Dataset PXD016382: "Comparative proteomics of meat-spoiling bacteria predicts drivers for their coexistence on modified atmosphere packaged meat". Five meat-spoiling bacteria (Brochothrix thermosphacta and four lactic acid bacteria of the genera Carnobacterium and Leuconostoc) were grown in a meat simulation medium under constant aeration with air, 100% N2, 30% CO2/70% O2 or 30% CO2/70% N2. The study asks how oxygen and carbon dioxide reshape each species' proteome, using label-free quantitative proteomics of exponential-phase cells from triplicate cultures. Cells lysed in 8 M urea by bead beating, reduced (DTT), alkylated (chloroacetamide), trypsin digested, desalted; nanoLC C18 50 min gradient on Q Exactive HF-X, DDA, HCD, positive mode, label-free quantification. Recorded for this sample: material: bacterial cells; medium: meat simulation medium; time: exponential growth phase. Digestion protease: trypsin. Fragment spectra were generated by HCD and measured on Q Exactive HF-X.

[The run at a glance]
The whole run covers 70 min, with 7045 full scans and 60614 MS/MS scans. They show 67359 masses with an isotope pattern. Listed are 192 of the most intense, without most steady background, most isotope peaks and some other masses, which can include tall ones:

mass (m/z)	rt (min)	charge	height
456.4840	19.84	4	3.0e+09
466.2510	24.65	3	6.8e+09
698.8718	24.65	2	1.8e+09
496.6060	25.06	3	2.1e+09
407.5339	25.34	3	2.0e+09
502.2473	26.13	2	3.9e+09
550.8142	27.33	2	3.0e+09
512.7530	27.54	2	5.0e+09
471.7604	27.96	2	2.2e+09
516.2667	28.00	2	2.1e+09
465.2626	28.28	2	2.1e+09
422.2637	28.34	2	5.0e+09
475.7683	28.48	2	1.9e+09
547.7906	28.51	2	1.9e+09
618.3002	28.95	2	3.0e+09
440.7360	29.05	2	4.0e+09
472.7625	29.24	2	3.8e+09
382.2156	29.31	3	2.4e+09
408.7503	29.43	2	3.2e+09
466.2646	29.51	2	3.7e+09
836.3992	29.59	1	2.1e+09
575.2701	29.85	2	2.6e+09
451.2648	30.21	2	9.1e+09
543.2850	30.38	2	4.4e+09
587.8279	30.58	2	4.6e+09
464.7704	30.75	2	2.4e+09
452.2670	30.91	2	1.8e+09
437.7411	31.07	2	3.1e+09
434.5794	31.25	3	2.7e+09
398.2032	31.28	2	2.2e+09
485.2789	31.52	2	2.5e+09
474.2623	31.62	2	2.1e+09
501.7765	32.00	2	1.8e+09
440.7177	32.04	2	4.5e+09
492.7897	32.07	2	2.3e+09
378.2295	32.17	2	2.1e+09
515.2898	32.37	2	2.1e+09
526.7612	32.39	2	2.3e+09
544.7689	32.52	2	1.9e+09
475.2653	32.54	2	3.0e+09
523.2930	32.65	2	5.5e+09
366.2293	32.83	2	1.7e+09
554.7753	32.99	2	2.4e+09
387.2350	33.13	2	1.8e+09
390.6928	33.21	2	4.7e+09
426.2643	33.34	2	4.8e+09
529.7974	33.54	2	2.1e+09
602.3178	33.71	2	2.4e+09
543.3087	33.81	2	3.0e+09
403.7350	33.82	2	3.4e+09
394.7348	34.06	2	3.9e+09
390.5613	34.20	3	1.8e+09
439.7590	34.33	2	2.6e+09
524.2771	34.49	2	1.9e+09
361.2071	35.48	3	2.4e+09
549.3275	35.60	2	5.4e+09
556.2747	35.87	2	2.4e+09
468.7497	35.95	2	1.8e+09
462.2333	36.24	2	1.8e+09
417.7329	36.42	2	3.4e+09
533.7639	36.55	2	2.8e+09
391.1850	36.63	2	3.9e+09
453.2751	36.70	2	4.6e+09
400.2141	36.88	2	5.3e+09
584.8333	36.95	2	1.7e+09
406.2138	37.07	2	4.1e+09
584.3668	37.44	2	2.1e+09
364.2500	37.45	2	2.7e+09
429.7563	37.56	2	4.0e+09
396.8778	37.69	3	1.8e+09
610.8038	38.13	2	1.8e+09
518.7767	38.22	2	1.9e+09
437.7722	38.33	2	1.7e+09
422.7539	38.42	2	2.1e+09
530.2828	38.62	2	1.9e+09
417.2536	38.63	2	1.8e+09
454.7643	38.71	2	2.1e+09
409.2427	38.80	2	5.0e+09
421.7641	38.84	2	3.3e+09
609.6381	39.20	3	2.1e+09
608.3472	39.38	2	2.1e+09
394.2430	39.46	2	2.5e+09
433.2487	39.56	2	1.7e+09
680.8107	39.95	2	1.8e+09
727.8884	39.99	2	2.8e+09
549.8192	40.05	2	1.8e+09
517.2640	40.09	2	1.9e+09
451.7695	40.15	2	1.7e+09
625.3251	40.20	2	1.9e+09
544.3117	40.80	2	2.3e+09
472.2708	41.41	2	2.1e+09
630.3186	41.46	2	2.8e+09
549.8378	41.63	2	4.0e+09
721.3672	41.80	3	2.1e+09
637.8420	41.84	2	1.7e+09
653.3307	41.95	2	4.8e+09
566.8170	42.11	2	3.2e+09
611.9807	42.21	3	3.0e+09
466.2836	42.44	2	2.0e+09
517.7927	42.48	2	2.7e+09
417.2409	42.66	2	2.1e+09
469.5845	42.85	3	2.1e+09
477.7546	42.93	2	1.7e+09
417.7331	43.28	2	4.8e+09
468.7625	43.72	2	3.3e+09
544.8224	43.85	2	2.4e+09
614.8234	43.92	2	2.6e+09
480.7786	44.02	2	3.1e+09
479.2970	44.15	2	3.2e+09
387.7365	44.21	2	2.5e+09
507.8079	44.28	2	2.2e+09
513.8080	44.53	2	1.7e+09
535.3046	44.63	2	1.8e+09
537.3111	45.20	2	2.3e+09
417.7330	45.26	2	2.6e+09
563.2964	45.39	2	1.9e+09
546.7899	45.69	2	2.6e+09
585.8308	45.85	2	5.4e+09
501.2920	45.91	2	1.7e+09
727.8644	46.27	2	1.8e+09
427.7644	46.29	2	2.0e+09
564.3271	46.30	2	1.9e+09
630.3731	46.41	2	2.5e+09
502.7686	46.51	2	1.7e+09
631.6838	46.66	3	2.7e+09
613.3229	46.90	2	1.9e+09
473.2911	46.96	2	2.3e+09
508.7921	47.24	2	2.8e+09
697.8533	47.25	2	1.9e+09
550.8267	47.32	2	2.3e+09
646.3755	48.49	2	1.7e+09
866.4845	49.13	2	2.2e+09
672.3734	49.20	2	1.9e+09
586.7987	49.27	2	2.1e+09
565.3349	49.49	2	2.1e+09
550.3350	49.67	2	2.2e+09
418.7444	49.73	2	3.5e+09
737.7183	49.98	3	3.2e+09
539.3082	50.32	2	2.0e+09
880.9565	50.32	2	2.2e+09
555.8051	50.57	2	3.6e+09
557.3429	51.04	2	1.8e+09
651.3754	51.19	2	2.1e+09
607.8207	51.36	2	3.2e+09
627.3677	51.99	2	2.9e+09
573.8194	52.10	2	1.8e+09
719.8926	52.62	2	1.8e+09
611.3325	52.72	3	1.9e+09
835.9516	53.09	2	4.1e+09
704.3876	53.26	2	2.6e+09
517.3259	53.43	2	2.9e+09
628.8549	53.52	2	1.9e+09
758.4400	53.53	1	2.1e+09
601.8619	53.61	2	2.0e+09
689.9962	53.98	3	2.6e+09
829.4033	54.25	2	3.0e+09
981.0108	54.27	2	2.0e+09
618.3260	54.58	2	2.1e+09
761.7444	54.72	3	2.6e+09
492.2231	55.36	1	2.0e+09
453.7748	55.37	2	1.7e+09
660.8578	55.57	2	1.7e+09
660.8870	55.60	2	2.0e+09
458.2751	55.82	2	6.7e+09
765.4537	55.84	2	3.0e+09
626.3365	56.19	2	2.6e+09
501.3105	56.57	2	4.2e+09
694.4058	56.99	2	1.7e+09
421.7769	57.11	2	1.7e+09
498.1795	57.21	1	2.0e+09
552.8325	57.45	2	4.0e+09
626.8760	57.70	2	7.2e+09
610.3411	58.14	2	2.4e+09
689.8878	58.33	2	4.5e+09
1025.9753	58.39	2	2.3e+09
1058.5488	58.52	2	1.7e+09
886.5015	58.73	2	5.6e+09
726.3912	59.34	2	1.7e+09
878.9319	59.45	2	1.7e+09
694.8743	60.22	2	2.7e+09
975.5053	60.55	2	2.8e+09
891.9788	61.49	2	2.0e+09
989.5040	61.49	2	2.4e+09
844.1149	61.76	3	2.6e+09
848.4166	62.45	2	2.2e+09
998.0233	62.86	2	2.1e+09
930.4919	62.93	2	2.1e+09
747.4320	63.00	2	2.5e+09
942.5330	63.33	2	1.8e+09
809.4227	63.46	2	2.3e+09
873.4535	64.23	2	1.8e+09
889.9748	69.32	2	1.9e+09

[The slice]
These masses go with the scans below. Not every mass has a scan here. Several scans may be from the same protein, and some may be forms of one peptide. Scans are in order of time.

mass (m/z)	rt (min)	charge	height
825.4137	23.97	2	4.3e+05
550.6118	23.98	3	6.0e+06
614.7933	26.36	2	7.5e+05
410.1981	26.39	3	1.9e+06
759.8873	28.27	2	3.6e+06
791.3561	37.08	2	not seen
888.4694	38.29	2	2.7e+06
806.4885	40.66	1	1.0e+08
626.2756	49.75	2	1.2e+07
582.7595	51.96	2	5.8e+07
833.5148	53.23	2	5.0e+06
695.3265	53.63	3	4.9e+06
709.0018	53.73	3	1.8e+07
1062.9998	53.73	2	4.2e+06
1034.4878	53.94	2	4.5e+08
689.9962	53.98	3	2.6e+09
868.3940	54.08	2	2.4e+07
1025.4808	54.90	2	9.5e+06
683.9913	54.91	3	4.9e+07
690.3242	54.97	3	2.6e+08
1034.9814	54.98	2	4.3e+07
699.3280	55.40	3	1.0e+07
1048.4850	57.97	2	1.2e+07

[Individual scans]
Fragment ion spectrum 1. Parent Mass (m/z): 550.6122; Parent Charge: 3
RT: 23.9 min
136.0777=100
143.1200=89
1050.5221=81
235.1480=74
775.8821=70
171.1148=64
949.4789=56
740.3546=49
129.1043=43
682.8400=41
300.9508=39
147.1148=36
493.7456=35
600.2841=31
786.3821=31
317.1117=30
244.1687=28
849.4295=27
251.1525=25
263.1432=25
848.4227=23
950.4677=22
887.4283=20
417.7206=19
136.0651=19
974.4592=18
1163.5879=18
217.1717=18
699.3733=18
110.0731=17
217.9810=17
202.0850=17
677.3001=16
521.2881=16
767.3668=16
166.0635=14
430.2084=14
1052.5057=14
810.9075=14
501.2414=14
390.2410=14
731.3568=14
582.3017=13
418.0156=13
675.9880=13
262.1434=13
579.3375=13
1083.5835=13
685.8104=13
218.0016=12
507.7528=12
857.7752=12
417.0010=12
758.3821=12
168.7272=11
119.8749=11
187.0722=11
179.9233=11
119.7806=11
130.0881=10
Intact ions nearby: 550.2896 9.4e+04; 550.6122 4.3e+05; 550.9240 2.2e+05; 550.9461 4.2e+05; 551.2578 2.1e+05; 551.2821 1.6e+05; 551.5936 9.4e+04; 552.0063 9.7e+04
Peaks accounted for: 147.1148: y1 +K, 262.1434: y2 +D, 390.2410: y3 +K, 848.4227: y7, 949.4789: y8 +T, 1050.5221: y9 +T, 1163.5879: y10 +I, 582.3017: y10++, 682.8400: y12++ +SN, 740.3546: y13++ +D, 775.8821: y14++ +A, 171.1148: b2 +VA, 129.1043: y1-H2O, 130.0881: y1-NH3, 731.3568: y13-H2O++, 767.3668: y14-NH3++, 143.1200: a2, 317.1117: int. DSN
Match: VADSNITTTQNDKDK
How sure: near certain
From: KxYKxGKxW signal peptide domain-containing protein (KIJ12_07350, A0A9Q3SYZ5)

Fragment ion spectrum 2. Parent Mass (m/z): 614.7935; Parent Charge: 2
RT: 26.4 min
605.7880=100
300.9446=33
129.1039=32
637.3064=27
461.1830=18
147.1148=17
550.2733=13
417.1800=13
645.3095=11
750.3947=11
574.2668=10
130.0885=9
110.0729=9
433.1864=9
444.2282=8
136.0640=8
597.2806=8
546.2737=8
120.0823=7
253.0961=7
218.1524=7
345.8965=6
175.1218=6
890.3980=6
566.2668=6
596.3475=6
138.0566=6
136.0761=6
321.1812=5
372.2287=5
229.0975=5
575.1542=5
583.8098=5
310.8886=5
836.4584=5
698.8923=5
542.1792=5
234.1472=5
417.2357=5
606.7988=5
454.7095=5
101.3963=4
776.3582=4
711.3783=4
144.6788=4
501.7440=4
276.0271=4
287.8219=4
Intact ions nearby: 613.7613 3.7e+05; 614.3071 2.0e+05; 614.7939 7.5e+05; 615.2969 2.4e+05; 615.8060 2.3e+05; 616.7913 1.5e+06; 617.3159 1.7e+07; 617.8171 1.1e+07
Peaks accounted for: 147.1148: y1 +K, 234.1472: y2 +S, 321.1812: y3 +S, 566.2668: y5 +MN, 637.3064: y6 +A, 750.3947: y7 +I, 444.2282: y8++ +H, 501.7440: y9++ +D, 550.2733: y10++ +P, 454.7095: b8++, 129.1039: y1-H2O, 130.0885: y1-NH3, 461.1830: b4-H2O, 574.2668: b5-H2O, 645.3095: b6-H2O, 776.3582: b7-H2O, 890.3980: b8-H2O, 605.7880: precursor-H2O++, 253.0961: int. DH, 110.0729: H immonium
Match: EPDHIAMNSSK
How sure: near certain
From: KxYKxGKxW signal peptide domain-containing protein (KIJ12_07350, A0A9Q3SYZ5)

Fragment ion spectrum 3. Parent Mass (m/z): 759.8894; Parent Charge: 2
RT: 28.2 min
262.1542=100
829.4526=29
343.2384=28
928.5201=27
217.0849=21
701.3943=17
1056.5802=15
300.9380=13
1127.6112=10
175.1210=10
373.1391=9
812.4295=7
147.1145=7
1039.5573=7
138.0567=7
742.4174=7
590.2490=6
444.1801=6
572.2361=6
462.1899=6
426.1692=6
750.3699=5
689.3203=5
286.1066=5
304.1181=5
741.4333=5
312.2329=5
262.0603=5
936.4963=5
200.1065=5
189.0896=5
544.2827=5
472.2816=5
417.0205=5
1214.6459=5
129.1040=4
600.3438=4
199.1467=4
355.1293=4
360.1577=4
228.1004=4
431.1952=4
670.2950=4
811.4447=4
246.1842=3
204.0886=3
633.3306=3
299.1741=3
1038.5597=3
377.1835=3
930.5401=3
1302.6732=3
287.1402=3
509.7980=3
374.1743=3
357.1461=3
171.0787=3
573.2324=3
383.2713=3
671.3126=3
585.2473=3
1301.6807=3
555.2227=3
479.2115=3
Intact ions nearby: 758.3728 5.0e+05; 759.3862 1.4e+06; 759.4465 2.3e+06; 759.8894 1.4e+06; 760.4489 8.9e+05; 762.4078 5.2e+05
Peaks accounted for: 147.1145: y1 +K, 246.1842: y2 +V, 343.2384: y3 +P, 472.2816: y4 +E, 600.3438: y5 +Q, 701.3943: y6 +T, 829.4526: y7 +Q, 928.5201: y8 +V, 1056.5802: y9 +Q, 1127.6112: y10 +A, 1214.6459: y11 +S, 1301.6807: y12 +S, 217.0849: b2 +TD, 304.1181: b3 +S, 462.1899: b5 +SA, 590.2490: b6 +Q, 689.3203: b7 +V, 129.1040: y1-H2O, 811.4447: y7-H2O, 812.4295: y7-NH3, 1039.5573: y9-NH3, 286.1066: b3-H2O, 373.1391: b4-H2O, 444.1801: b5-H2O, 572.2361: b6-H2O, 671.3126: b7-H2O, 189.0896: a2, 200.1065: int. AQ, 287.1402: int. SAQ, 299.1741: int. AQV, 374.1743: int. SSAQ, 1302.6732: y12 iso1
Match: TDSSAQVQTQEPVK selected as M+1
How sure: near certain
From: KxYKxGKxW signal peptide domain-containing protein (KIJ12_07350, A0A9Q3SYZ5)

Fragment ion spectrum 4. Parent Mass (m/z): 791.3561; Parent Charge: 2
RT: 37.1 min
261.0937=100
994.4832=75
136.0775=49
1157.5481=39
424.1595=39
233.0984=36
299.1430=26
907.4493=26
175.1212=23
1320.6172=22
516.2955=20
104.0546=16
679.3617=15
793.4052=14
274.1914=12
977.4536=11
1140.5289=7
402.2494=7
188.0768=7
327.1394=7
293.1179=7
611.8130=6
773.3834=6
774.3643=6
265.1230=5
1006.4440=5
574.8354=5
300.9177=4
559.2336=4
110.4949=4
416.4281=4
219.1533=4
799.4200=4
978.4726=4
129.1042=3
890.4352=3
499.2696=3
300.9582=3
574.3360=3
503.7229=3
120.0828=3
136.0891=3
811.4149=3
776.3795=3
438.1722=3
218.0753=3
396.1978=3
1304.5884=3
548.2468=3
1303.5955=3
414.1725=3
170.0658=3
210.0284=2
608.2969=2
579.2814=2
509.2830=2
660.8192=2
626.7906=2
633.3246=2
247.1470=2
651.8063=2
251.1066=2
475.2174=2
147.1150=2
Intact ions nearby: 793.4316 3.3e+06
Peaks accounted for: 175.1212: y1 +R, 274.1914: y2 +V, 402.2494: y3 +Q, 516.2955: y4 +N, 679.3617: y5 +Y, 793.4052: y6 +N, 907.4493: y7 +N, 994.4832: y8 +S, 1157.5481: y9 +Y, 579.2814: y9++, 1320.6172: y10 +Y, 261.0937: b2 +ME, 424.1595: b3 +Y, 499.2696: y4-NH3, 776.3795: y6-NH3, 977.4536: y8-NH3, 1140.5289: y9-NH3, 1303.5955: y10-NH3, 651.8063: y10-H2O++, 233.0984: a2, 251.1066: int. YS, 265.1230: int. EY-CO, 293.1179: int. EY, 299.1430: int. YY-CO, 327.1394: int. YY, 414.1725: int. YYS, 104.0546: M immonium, 136.0775: Y immonium, 1304.5884: y10-NH3 iso1
Match: MEYYSNNYNQVR selected as M+1
How sure: near certain
From: KxYKxGKxW signal peptide domain-containing protein (KIJ12_07350, A0A9Q3SYZ5)

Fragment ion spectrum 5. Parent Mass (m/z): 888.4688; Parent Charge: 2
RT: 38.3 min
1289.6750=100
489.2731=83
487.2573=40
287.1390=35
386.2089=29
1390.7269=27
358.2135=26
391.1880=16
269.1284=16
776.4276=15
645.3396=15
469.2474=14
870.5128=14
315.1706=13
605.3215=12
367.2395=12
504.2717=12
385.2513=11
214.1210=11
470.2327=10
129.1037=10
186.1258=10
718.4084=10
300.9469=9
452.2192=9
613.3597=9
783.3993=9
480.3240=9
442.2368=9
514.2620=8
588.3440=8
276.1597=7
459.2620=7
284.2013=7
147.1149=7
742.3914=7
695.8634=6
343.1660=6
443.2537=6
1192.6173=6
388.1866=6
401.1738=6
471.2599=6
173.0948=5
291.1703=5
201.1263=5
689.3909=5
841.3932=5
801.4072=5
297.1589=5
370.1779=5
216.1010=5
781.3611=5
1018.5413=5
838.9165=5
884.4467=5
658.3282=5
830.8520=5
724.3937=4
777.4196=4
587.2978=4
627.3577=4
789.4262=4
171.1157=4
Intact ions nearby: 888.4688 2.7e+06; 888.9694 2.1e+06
Peaks accounted for: 147.1149: y1 +K, 291.1703: y3 +SG, 489.2731: y5 +PT, 588.3440: y6 +V, 689.3909: y7 +T, 776.4276: y8 +S, 1192.6173: y12, 1289.6750: y13 +P, 645.3396: y13++, 1390.7269: y14 +T, 695.8634: y14++, 173.0948: b2 +AT, 287.1390: b3 +N, 386.2089: b4 +V, 487.2573: b5 +T, 129.1037: y1-H2O, 186.1258: y2-H2O, 471.2599: y5-H2O, 269.1284: b3-H2O, 469.2474: b5-H2O, 470.2327: b5-NH3, 358.2135: a4, 459.2620: a5, 201.1263: int. VT, 214.1210: int. NV, 216.1010: int. TN, 297.1589: int. TNV-H2O, 315.1706: int. TNV, 343.1660: int. PTSG, 401.1738: int. PSSE
Match: ATNVTPSSEISTVPTSGK
How sure: near certain
From: KxYKxGKxW signal peptide domain-containing protein (KIJ12_07350, A0A9Q3SYZ5)

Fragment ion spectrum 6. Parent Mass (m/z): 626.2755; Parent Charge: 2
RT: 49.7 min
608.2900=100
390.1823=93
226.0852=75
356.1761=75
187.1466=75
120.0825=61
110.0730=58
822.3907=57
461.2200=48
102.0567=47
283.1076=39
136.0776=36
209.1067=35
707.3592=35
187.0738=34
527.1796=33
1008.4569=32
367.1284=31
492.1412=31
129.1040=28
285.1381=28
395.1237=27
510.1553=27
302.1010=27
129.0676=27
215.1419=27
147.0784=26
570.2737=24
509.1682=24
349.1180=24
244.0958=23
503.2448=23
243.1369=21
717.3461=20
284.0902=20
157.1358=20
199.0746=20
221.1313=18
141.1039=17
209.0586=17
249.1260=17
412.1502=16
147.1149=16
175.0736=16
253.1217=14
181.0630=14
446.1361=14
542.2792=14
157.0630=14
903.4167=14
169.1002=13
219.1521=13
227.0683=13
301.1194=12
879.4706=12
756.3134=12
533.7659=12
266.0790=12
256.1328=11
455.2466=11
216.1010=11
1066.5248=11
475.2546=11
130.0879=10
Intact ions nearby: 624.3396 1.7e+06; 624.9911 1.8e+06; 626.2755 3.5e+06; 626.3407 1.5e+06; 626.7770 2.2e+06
Peaks accounted for: 253.1217: y2 +FS, 390.1823: y3 +H, 461.2200: y4 +A, 608.2900: y5 +F, 707.3592: y6 +V, 822.3907: y7 +D, 1008.4569: y9 +GE, 244.0958: b2 +EN, 301.1194: b3 +G, 226.0852: b2-H2O, 227.0683: b2-NH3, 283.1076: b3-H2O, 284.0902: b3-NH3, 412.1502: b4-H2O, 527.1796: b5-H2O, 102.0567: a1, 216.1010: a2, 187.0738: int. GE, 209.1067: int. AH, 285.1381: int. HF, 302.1010: int. GED, 356.1761: int. FAH, 455.2466: int. VFAH, 503.2448: int. FAHF, 110.0730: H immonium, 120.0825: F immonium
Match: ENGEDVFAHFS
How sure: near certain
From: Cold shock protein CspA (C122C_0207, A0A9Q3XSB7)

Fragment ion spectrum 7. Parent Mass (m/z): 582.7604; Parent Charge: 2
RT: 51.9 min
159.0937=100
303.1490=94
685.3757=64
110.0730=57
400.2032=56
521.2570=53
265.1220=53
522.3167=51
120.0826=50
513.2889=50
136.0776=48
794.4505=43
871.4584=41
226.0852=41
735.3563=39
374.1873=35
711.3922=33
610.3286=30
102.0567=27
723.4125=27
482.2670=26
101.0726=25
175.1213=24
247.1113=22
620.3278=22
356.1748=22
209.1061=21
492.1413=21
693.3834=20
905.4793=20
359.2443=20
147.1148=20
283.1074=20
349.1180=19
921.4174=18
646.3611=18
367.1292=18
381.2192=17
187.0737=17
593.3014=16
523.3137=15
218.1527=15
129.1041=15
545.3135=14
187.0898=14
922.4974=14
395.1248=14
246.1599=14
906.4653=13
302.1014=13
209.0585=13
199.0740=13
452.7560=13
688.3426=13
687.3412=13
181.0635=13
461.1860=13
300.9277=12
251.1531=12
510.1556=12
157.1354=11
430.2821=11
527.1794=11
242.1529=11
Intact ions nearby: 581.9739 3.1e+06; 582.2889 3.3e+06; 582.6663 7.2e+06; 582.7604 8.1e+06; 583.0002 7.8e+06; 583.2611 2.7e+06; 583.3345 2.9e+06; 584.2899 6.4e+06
Relative to scan 6, the neutral mass is about 87.03 Da lighter. Shifted by that mass: scan 6's y3 to 303.1490 (y2 here), y4 to 374.1873 (y3 here), y5 to 521.2570 (y4 here), y6 to 620.3278 (y5 here), y7 to 735.3563 (y6 here).
Peaks accounted for: 303.1490: y2 +HF, 374.1873: y3 +A, 521.2570: y4 +F, 620.3278: y5 +V, 735.3563: y6 +D, 921.4174: y8 +GE, 356.1748: y3-H2O, 226.0852: b2-H2O, 283.1074: b3-H2O, 527.1794: b5-H2O, 102.0567: a1, 302.1014: int. GED, 110.0730: H immonium, 120.0826: F immonium
Match: ENGEDVFAHF
How sure: near certain
From: Cold shock protein CspA (C122C_0207, A0A9Q3XSB7)

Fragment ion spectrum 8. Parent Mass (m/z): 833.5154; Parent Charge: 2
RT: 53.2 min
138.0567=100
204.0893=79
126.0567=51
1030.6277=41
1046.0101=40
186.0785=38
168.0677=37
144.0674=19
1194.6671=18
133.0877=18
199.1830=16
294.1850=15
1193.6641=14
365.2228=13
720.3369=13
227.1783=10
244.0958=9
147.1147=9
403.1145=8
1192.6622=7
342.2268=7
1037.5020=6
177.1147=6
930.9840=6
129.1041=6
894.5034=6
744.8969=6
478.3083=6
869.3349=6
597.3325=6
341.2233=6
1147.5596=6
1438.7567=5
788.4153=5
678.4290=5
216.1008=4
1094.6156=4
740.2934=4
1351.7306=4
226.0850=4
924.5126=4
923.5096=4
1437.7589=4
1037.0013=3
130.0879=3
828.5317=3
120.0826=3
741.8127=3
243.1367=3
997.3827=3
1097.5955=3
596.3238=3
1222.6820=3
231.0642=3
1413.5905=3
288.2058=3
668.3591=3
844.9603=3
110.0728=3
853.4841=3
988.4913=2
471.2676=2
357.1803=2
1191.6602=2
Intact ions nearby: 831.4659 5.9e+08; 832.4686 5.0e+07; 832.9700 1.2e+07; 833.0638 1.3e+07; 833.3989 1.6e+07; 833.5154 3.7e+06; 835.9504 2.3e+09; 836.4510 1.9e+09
Peaks accounted for: none
Match: unassigned

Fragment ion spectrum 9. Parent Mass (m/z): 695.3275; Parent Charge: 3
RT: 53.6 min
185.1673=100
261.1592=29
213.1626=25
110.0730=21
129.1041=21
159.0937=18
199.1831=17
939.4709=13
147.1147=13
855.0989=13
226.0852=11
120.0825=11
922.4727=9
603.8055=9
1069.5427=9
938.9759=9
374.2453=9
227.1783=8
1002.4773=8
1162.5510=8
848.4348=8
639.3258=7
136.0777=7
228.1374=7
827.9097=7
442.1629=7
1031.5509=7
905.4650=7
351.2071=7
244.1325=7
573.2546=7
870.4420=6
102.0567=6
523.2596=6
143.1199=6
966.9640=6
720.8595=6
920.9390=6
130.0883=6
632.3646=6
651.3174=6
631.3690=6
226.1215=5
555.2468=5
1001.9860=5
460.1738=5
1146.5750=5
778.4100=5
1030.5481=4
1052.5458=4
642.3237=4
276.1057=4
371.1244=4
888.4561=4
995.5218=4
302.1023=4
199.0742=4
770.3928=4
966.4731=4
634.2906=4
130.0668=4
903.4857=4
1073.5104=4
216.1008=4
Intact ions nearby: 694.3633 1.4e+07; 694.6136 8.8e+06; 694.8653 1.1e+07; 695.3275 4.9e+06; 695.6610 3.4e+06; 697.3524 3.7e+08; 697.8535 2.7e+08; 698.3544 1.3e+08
Peaks accounted for: none
Match: no peptide assigned

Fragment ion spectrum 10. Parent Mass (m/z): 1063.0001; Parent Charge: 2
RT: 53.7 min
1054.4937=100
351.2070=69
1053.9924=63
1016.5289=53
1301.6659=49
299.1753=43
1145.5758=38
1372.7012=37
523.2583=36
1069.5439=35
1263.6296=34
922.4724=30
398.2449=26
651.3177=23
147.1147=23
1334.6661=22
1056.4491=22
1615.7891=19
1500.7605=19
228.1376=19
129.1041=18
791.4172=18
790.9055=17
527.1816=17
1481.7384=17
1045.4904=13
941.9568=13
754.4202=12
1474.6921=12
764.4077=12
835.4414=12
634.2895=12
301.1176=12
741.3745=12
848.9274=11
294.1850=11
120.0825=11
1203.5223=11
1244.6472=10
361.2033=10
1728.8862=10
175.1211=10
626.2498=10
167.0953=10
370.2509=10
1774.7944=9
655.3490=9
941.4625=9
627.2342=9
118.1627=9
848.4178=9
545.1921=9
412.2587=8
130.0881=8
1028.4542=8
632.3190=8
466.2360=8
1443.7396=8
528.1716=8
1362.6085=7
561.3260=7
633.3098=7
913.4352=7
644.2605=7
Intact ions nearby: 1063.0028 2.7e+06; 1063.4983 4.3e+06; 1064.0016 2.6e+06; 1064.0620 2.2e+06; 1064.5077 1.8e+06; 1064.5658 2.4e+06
Compared with scan 6, the neutral mass is about 873.45 Da heavier. The peaks in common include that scan's b3. Moved by the same mass: that scan's y3 to 1263.6296 (y11 here), y4 to 1334.6661 (y12 here), y5 to 1481.7384 (y13 here).
Peaks accounted for: 147.1147: y1 +K, 294.1850: y2 +F, 351.2070: y3 +G, 466.2360: y4 +D, 523.2583: y5 +G, 651.3177: y6 +Q, 764.4077: y7 +I, 835.4414: y8 +A, 922.4724: y9 +S, 1069.5439: y10 +F, 1263.6296: y11 +H[+57.0215], 632.3190: y11++, 1334.6661: y12 +A, 1481.7384: y13 +F, 741.3745: y13++, 790.9055: y14++ +V, 848.4178: y15++ +D, 941.4625: y17++ +GE, 301.1176: b3 +ENG, 545.1921: b5 +ED, 644.2605: b6 +V, 1056.4491: b9 +FAH[+57.0215], 1203.5223: b10 +F, 1474.6921: b13 +SAI, 1774.7944: b16 +QGD, 129.1041: y1-H2O, 130.0881: y1-NH3, 633.3098: y6-H2O, 634.2895: y6-NH3, 527.1816: b5-H2O, 626.2498: b6-H2O, 627.2342: b6-NH3, 1028.4542: a9, 1053.9924: precursor-H2O++, 1054.4937: precursor-NH3++, 299.1753: int. IQG, 120.0825: F immonium, 941.9568: y17++ iso1
Match: ENGEDVFAH[+57.0215]FSAIQGDGFK
How sure: very likely
From: Cold shock protein CspA (C122C_0207, A0A9Q3XSB7)

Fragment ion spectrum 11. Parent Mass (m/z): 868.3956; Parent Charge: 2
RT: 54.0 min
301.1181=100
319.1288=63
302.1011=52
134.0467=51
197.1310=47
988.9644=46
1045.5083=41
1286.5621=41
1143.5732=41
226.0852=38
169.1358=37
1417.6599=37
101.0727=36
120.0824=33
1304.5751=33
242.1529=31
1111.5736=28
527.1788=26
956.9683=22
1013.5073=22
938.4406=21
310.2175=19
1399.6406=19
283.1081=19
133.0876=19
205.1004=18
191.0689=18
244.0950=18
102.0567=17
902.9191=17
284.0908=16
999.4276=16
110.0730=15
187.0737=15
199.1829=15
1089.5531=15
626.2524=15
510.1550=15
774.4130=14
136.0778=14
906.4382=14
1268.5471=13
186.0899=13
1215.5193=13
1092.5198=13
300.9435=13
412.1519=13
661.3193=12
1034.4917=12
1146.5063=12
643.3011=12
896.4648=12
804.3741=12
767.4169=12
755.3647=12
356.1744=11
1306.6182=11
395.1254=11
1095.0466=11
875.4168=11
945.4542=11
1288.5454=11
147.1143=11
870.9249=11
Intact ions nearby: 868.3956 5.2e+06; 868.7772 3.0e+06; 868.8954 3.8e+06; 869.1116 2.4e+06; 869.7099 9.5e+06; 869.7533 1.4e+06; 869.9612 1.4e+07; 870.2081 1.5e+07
Relative to scan 6, the neutral mass is about 484.24 Da heavier. Shared peaks include that scan's b2 and b3. Shifted by that mass: that scan's y4 to 945.4542 (y9 here), y5 to 1092.5198 (y10 here), y7 to 1306.6182 (y12 here).
Peaks accounted for: 134.0467: y1 +D, 191.0689: y2 +G, 319.1288: y3 +Q, 945.4542: y9, 1092.5198: y10 +F, 1306.6182: y12 +DV, 244.0950: b2 +EN, 301.1181: b3 +G, 999.4276: b9, 1146.5063: b10 +F, 1304.5751: b12 +SA, 1417.6599: b13 +I, 302.1011: y3-NH3, 226.0852: b2-H2O, 283.1081: b3-H2O, 284.0908: b3-NH3, 412.1519: b4-H2O, 527.1788: b5-H2O, 626.2524: b6-H2O, 1215.5193: b11-H2O, 1286.5621: b12-H2O, 1399.6406: b13-H2O, 102.0567: a1, 186.0899: int. QG, 187.0737: int. GE, 242.1529: int. IQ, 356.1744: int. FAH, 101.0727: Q immonium, 110.0730: H immonium, 120.0824: F immonium
Match: ENGEDVFAHFSAIQGD
How sure: near certain
From: Cold shock protein CspA (C122C_0207, A0A9Q3XSB7)

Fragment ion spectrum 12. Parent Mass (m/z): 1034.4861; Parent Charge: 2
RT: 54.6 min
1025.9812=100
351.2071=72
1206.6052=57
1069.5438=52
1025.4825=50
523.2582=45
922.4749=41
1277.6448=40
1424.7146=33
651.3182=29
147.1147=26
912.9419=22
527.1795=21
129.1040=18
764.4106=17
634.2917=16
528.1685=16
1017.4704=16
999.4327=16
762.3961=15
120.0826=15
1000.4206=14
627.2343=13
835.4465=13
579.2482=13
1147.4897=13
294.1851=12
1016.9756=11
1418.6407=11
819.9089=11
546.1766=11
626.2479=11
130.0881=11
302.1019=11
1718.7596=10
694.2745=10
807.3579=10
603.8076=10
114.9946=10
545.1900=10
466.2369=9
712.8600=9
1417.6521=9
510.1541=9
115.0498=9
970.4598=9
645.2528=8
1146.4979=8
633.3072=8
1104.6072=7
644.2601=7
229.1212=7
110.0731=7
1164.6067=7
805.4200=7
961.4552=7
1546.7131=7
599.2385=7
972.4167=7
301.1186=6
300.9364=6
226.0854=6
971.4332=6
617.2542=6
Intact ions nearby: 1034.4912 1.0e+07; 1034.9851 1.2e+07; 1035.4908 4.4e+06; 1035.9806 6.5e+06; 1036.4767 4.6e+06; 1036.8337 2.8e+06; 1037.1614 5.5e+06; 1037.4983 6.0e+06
Relative to scan 10, the neutral mass is about 57.03 Da lighter. The peaks in common include that scan's y3, y4, y5, y6, y7, y8, y9 and y10. Shifted by that mass, divided by the ion's charge: that scan's b9 to 999.4327, b10 to 1146.4979, b13 to 1417.6521, y11 to 1206.6052, y11++ to 603.8076.
Peaks accounted for: 147.1147: y1 +K, 294.1851: y2 +F, 351.2071: y3 +G, 466.2369: y4 +D, 523.2582: y5 +G, 651.3182: y6 +Q, 764.4106: y7 +I, 835.4465: y8 +A, 922.4749: y9 +S, 1069.5438: y10 +F, 1206.6052: y11 +H, 603.8076: y11++, 1277.6448: y12 +A, 1424.7146: y13 +F, 712.8600: y13++, 762.3961: y14++ +V, 819.9089: y15++ +D, 912.9419: y17++ +GE, 301.1186: b3 +ENG, 545.1900: b5 +ED, 644.2601: b6 +V, 999.4327: b9 +FAH, 1146.4979: b10 +F, 1417.6521: b13 +SAI, 129.1040: y1-H2O, 130.0881: y1-NH3, 633.3072: y6-H2O, 634.2917: y6-NH3, 961.4552: y18-NH3++, 226.0854: b2-H2O, 527.1795: b5-H2O, 528.1685: b5-NH3, 626.2479: b6-H2O, 627.2343: b6-NH3, 971.4332: a9, 1025.4825: precursor-H2O++, 1025.9812: precursor-NH3++, 302.1019: int. GED, 110.0731: H immonium, 120.0826: F immonium
Match: ENGEDVFAHFSAIQGDGFK
How sure: near certain
From: Cold shock protein CspA (C122C_0207, A0A9Q3XSB7)

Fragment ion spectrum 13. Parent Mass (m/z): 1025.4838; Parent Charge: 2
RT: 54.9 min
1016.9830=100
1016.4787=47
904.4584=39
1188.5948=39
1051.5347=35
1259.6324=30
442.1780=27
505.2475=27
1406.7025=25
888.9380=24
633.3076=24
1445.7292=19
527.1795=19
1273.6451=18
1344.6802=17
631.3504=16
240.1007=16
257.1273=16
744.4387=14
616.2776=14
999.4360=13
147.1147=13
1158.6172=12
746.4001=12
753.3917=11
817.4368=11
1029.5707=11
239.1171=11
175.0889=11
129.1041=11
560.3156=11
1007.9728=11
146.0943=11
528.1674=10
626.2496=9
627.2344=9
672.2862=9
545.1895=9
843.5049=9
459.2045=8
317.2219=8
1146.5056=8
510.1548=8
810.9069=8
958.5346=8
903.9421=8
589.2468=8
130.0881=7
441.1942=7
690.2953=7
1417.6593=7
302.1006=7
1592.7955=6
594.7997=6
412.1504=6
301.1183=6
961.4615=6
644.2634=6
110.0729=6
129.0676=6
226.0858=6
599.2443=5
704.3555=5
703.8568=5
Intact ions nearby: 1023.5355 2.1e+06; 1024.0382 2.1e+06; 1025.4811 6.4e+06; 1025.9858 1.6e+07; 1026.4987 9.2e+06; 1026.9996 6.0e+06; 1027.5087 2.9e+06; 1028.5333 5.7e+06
Relative to scan 12, the neutral mass is about 18.00 Da lighter. Recurring here: scan 12's b3, b5, b6, b9, b10, b13 and y1. Moved by the same mass: that scan's y5 to 505.2475, y6 to 633.3076, y7 to 746.4001, y8 to 817.4368, y9 to 904.4584.
Peaks accounted for: 147.1147: y1 +K, 505.2475: y5, 633.3076: y6 +Q, 746.4001: y7 +I, 817.4368: y8 +A, 904.4584: y9 +S, 1051.5347: y10 +F, 1188.5948: y11 +H, 594.7997: y11++, 1259.6324: y12 +A, 1406.7025: y13 +F, 703.8568: y13++, 753.3917: y14++ +V, 810.9069: y15++ +D, 903.9421: y17++ +GE, 301.1183: b3 +ENG, 545.1895: b5 +ED, 644.2634: b6 +V, 999.4360: b9 +FAH, 1146.5056: b10 +F, 1417.6593: b13 +SAI, 129.1041: y1-H2O, 130.0881: y1-NH3, 616.2776: y6-NH3, 226.0858: b2-H2O, 412.1504: b4-H2O, 527.1795: b5-H2O, 528.1674: b5-NH3, 626.2496: b6-H2O, 627.2344: b6-NH3, 1016.4787: precursor-H2O++, 302.1006: int. GED, 110.0729: H immonium, 704.3555: y13++ iso1, 1016.9830: precursor-H2O++ iso1
Match: ENGEDVFAHFSAIQGD[-18.0106]GFK
How sure: very likely
From: Cold shock protein CspA (C122C_0207, A0A9Q3XSB7)

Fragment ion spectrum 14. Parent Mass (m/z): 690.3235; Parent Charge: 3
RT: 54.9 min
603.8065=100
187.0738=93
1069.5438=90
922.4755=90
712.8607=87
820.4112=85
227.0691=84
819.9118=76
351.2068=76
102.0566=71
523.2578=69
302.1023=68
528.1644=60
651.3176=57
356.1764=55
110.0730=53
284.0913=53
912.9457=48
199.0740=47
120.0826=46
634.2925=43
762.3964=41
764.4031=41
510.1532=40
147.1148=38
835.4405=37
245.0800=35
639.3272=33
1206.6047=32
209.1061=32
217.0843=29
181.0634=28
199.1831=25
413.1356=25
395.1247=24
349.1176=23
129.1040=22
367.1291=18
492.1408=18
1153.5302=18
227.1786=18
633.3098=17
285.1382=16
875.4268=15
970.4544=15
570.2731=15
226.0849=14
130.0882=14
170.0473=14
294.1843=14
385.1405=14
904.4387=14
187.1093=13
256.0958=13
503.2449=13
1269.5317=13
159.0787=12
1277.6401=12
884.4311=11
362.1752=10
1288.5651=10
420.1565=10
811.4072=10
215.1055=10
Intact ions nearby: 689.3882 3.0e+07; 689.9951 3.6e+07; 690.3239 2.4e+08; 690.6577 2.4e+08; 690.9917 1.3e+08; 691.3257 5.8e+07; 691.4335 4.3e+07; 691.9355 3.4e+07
Compared with scan 12, this peptide measures about 0.99 Da heavier. The peaks in common include scan 12's y10, y11, y11++, y12, y13++, y14++, y15++ and y17++. Moved by the same mass: that scan's b3 to 302.1023.
Peaks accounted for: 147.1148: y1 +K, 294.1843: y2 +F, 351.2068: y3 +G, 523.2578: y5 +GD, 651.3176: y6 +Q, 764.4031: y7 +I, 835.4405: y8 +A, 922.4755: y9 +S, 1069.5438: y10 +F, 1206.6047: y11 +H, 603.8065: y11++, 1277.6401: y12 +A, 639.3272: y12++, 712.8607: y13++ +F, 762.3964: y14++ +V, 819.9118: y15++ +D, 884.4311: y16++ +E, 912.9457: y17++ +G, 970.4544: y18++ +N[+0.9840], 245.0800: b2 +EN[+0.9840], 302.1023: b3 +G, 129.1040: y1-H2O, 130.0882: y1-NH3, 633.3098: y6-H2O, 634.2925: y6-NH3, 875.4268: y16-H2O++, 227.0691: b2-H2O, 284.0913: b3-H2O, 413.1356: b4-H2O, 528.1644: b5-H2O, 102.0566: a1, 217.0843: a2, 159.0787: int. SA, 187.0738: int. GE, 187.1093: int. DV-CO, 209.1061: int. AH, 215.1055: int. DV, 285.1382: int. HF, 356.1764: int. FAH, 362.1752: int. DVF, 503.2449: int. FAHF, 110.0730: H immonium, 120.0826: F immonium, 820.4112: y15++ iso1
Match: EN[+0.9840]GEDVFAHFSAIQGDGFK
How sure: near certain
From: Cold shock protein CspA (C122C_0207, A0A9Q3XSB7)

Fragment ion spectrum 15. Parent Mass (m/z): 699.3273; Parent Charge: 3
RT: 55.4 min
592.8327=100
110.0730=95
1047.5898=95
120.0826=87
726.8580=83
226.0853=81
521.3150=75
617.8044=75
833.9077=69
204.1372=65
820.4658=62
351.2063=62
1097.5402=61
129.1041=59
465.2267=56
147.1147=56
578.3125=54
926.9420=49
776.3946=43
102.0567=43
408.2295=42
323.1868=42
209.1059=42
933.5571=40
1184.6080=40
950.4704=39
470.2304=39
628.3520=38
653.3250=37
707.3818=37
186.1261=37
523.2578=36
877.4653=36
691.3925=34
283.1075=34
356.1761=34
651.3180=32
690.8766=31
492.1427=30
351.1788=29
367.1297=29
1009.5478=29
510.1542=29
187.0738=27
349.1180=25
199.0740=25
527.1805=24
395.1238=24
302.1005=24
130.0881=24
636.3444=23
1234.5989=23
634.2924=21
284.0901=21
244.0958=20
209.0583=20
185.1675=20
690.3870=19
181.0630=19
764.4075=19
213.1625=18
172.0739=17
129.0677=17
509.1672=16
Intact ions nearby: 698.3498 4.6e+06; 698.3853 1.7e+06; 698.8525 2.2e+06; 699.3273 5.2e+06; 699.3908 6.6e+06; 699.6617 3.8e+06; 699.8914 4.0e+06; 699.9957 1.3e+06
Relative to scan 12, this peptide measures about 28.00 Da heavier. The peaks in common include scan 12's y1, y3, y5, y6 and y7. Moved by the same mass, divided by the ion's charge: that scan's y9 to 950.4704, y10 to 1097.5402, y11 to 1234.5989, y11++ to 617.8044, y13++ to 726.8580.
Peaks accounted for: 147.1147: y1 +K, 351.2063: y3 +GF, 523.2578: y5 +GD, 651.3180: y6 +Q, 764.4075: y7 +I, 950.4704: y9 +S[+27.9949]A, 1097.5402: y10 +F, 1234.5989: y11 +H, 617.8044: y11++, 653.3250: y12++ +A, 726.8580: y13++ +F, 776.3946: y14++ +V, 833.9077: y15++ +D, 926.9420: y17++ +GE, 244.0958: b2 +EN, 129.1041: y1-H2O, 130.0881: y1-NH3, 634.2924: y6-NH3, 226.0853: b2-H2O, 283.1075: b3-H2O, 284.0901: b3-NH3, 527.1805: b5-H2O, 102.0567: a1, 172.0739: int. NG, 187.0738: int. GE, 209.1059: int. AH, 302.1005: int. GED, 356.1761: int. FAH, 110.0730: H immonium, 120.0826: F immonium
Match: ENGEDVFAHFS[+27.9949]AIQGDGFK
How sure: very likely
From: Cold shock protein CspA (C122C_0207, A0A9Q3XSB7)

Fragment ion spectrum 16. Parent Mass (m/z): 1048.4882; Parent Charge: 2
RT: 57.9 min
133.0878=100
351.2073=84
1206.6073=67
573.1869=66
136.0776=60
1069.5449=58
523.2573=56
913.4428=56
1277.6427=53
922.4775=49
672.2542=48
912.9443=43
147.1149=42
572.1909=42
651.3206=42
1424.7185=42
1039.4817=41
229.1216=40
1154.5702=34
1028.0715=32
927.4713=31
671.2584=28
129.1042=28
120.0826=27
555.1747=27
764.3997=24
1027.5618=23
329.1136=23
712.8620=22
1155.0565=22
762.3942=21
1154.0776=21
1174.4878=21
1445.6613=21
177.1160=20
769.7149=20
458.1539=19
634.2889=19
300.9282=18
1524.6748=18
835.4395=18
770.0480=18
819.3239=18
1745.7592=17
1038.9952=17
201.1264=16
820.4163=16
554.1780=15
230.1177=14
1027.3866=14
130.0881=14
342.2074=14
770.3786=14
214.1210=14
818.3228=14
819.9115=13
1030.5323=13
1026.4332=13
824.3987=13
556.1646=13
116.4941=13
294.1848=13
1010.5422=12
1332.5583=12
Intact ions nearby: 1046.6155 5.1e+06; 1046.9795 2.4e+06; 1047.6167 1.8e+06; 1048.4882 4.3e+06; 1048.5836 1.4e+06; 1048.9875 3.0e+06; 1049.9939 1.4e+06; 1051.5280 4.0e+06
Same neutral mass as scan 15, at another charge, but 3 min later. A modification may sit on another residue here, which would move the fragments between the two sites. Recurring here: scan 15's y1, y3, y5, y6 and y7.
Peaks accounted for: 147.1149: y1 +K, 294.1848: y2 +F, 351.2073: y3 +G, 523.2573: y5 +GD, 651.3206: y6 +Q, 764.3997: y7 +I, 835.4395: y8 +A, 922.4775: y9 +S, 1069.5449: y10 +F, 1206.6073: y11 +H, 1277.6427: y12 +A, 1424.7185: y13 +F, 712.8620: y13++, 762.3942: y14++ +V, 819.9115: y15++ +D, 912.9443: y17++ +GE, 329.1136: b3 +[+27.9949]-ENG, 458.1539: b4 +E, 573.1869: b5 +D, 672.2542: b6 +V, 819.3239: b7 +F, 1174.4878: b10 +AHF, 1332.5583: b12 +SA, 1445.6613: b13 +I, 1745.7592: b16 +QGD, 129.1042: y1-H2O, 130.0881: y1-NH3, 634.2889: y6-NH3, 555.1747: b5-H2O, 556.1646: b5-NH3, 1039.4817: precursor-H2O++, 120.0826: F immonium, 820.4163: y15++ iso1, 913.4428: y17++ iso1
Match: [+27.9949]-ENGEDVFAHFSAIQGDGFK
How sure: very likely
From: Cold shock protein CspA (C122C_0207, A0A9Q3XSB7)

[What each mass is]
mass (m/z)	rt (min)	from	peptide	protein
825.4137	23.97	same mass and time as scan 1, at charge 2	VADSNITTTQNDKDK	KxYKxGKxW signal peptide domain-containing protein (A0A9Q3SYZ5)
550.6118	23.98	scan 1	VADSNITTTQNDKDK	KxYKxGKxW signal peptide domain-containing protein (A0A9Q3SYZ5)
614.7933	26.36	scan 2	EPDHIAMNSSK	KxYKxGKxW signal peptide domain-containing protein (A0A9Q3SYZ5)
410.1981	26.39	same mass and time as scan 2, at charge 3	EPDHIAMNSSK	KxYKxGKxW signal peptide domain-containing protein (A0A9Q3SYZ5)
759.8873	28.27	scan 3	TDSSAQVQTQEPVK selected as M+1	KxYKxGKxW signal peptide domain-containing protein (A0A9Q3SYZ5)
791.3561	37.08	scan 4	MEYYSNNYNQVR selected as M+1	KxYKxGKxW signal peptide domain-containing protein (A0A9Q3SYZ5)
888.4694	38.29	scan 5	ATNVTPSSEISTVPTSGK	KxYKxGKxW signal peptide domain-containing protein (A0A9Q3SYZ5)
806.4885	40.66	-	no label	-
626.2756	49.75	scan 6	ENGEDVFAHFS	Cold shock protein CspA (A0A9Q3XSB7)
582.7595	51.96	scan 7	ENGEDVFAHF	Cold shock protein CspA (A0A9Q3XSB7)
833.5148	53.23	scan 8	no label	-
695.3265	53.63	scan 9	no label	-
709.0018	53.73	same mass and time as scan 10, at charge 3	ENGEDVFAH[+57.0215]FSAIQGDGFK	Cold shock protein CspA (A0A9Q3XSB7)
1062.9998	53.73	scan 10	ENGEDVFAH[+57.0215]FSAIQGDGFK	Cold shock protein CspA (A0A9Q3XSB7)
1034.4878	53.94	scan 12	ENGEDVFAHFSAIQGDGFK	Cold shock protein CspA (A0A9Q3XSB7)
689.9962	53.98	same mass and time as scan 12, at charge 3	ENGEDVFAHFSAIQGDGFK	Cold shock protein CspA (A0A9Q3XSB7)
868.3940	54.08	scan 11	ENGEDVFAHFSAIQGD	Cold shock protein CspA (A0A9Q3XSB7)
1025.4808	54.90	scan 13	ENGEDVFAHFSAIQGD[-18.0106]GFK	Cold shock protein CspA (A0A9Q3XSB7)
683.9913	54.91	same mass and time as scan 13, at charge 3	ENGEDVFAHFSAIQGD[-18.0106]GFK	Cold shock protein CspA (A0A9Q3XSB7)
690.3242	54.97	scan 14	EN[+0.9840]GEDVFAHFSAIQGDGFK	Cold shock protein CspA (A0A9Q3XSB7)
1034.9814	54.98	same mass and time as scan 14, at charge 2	EN[+0.9840]GEDVFAHFSAIQGDGFK	Cold shock protein CspA (A0A9Q3XSB7)
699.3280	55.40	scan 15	ENGEDVFAHFS[+27.9949]AIQGDGFK	Cold shock protein CspA (A0A9Q3XSB7)
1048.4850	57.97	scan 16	[+27.9949]-ENGEDVFAHFSAIQGDGFK	Cold shock protein CspA (A0A9Q3XSB7)

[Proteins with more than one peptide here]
- Scans 1, 2, 3, 4 and 5: 5 peptides of KxYKxGKxW signal peptide domain-containing protein (KIJ12_07350, A0A9Q3SYZ5). These scans cover residues 68-78, 88-102, 143-174 and 308-319 of its 679 residues.
- Scans 6, 7, 10, 11, 12, 13, 14, 15 and 16: 4 peptides of Cold shock protein CspA (C122C_0207, A0A9Q3XSB7). These scans cover residues 21-39 of its 66 residues.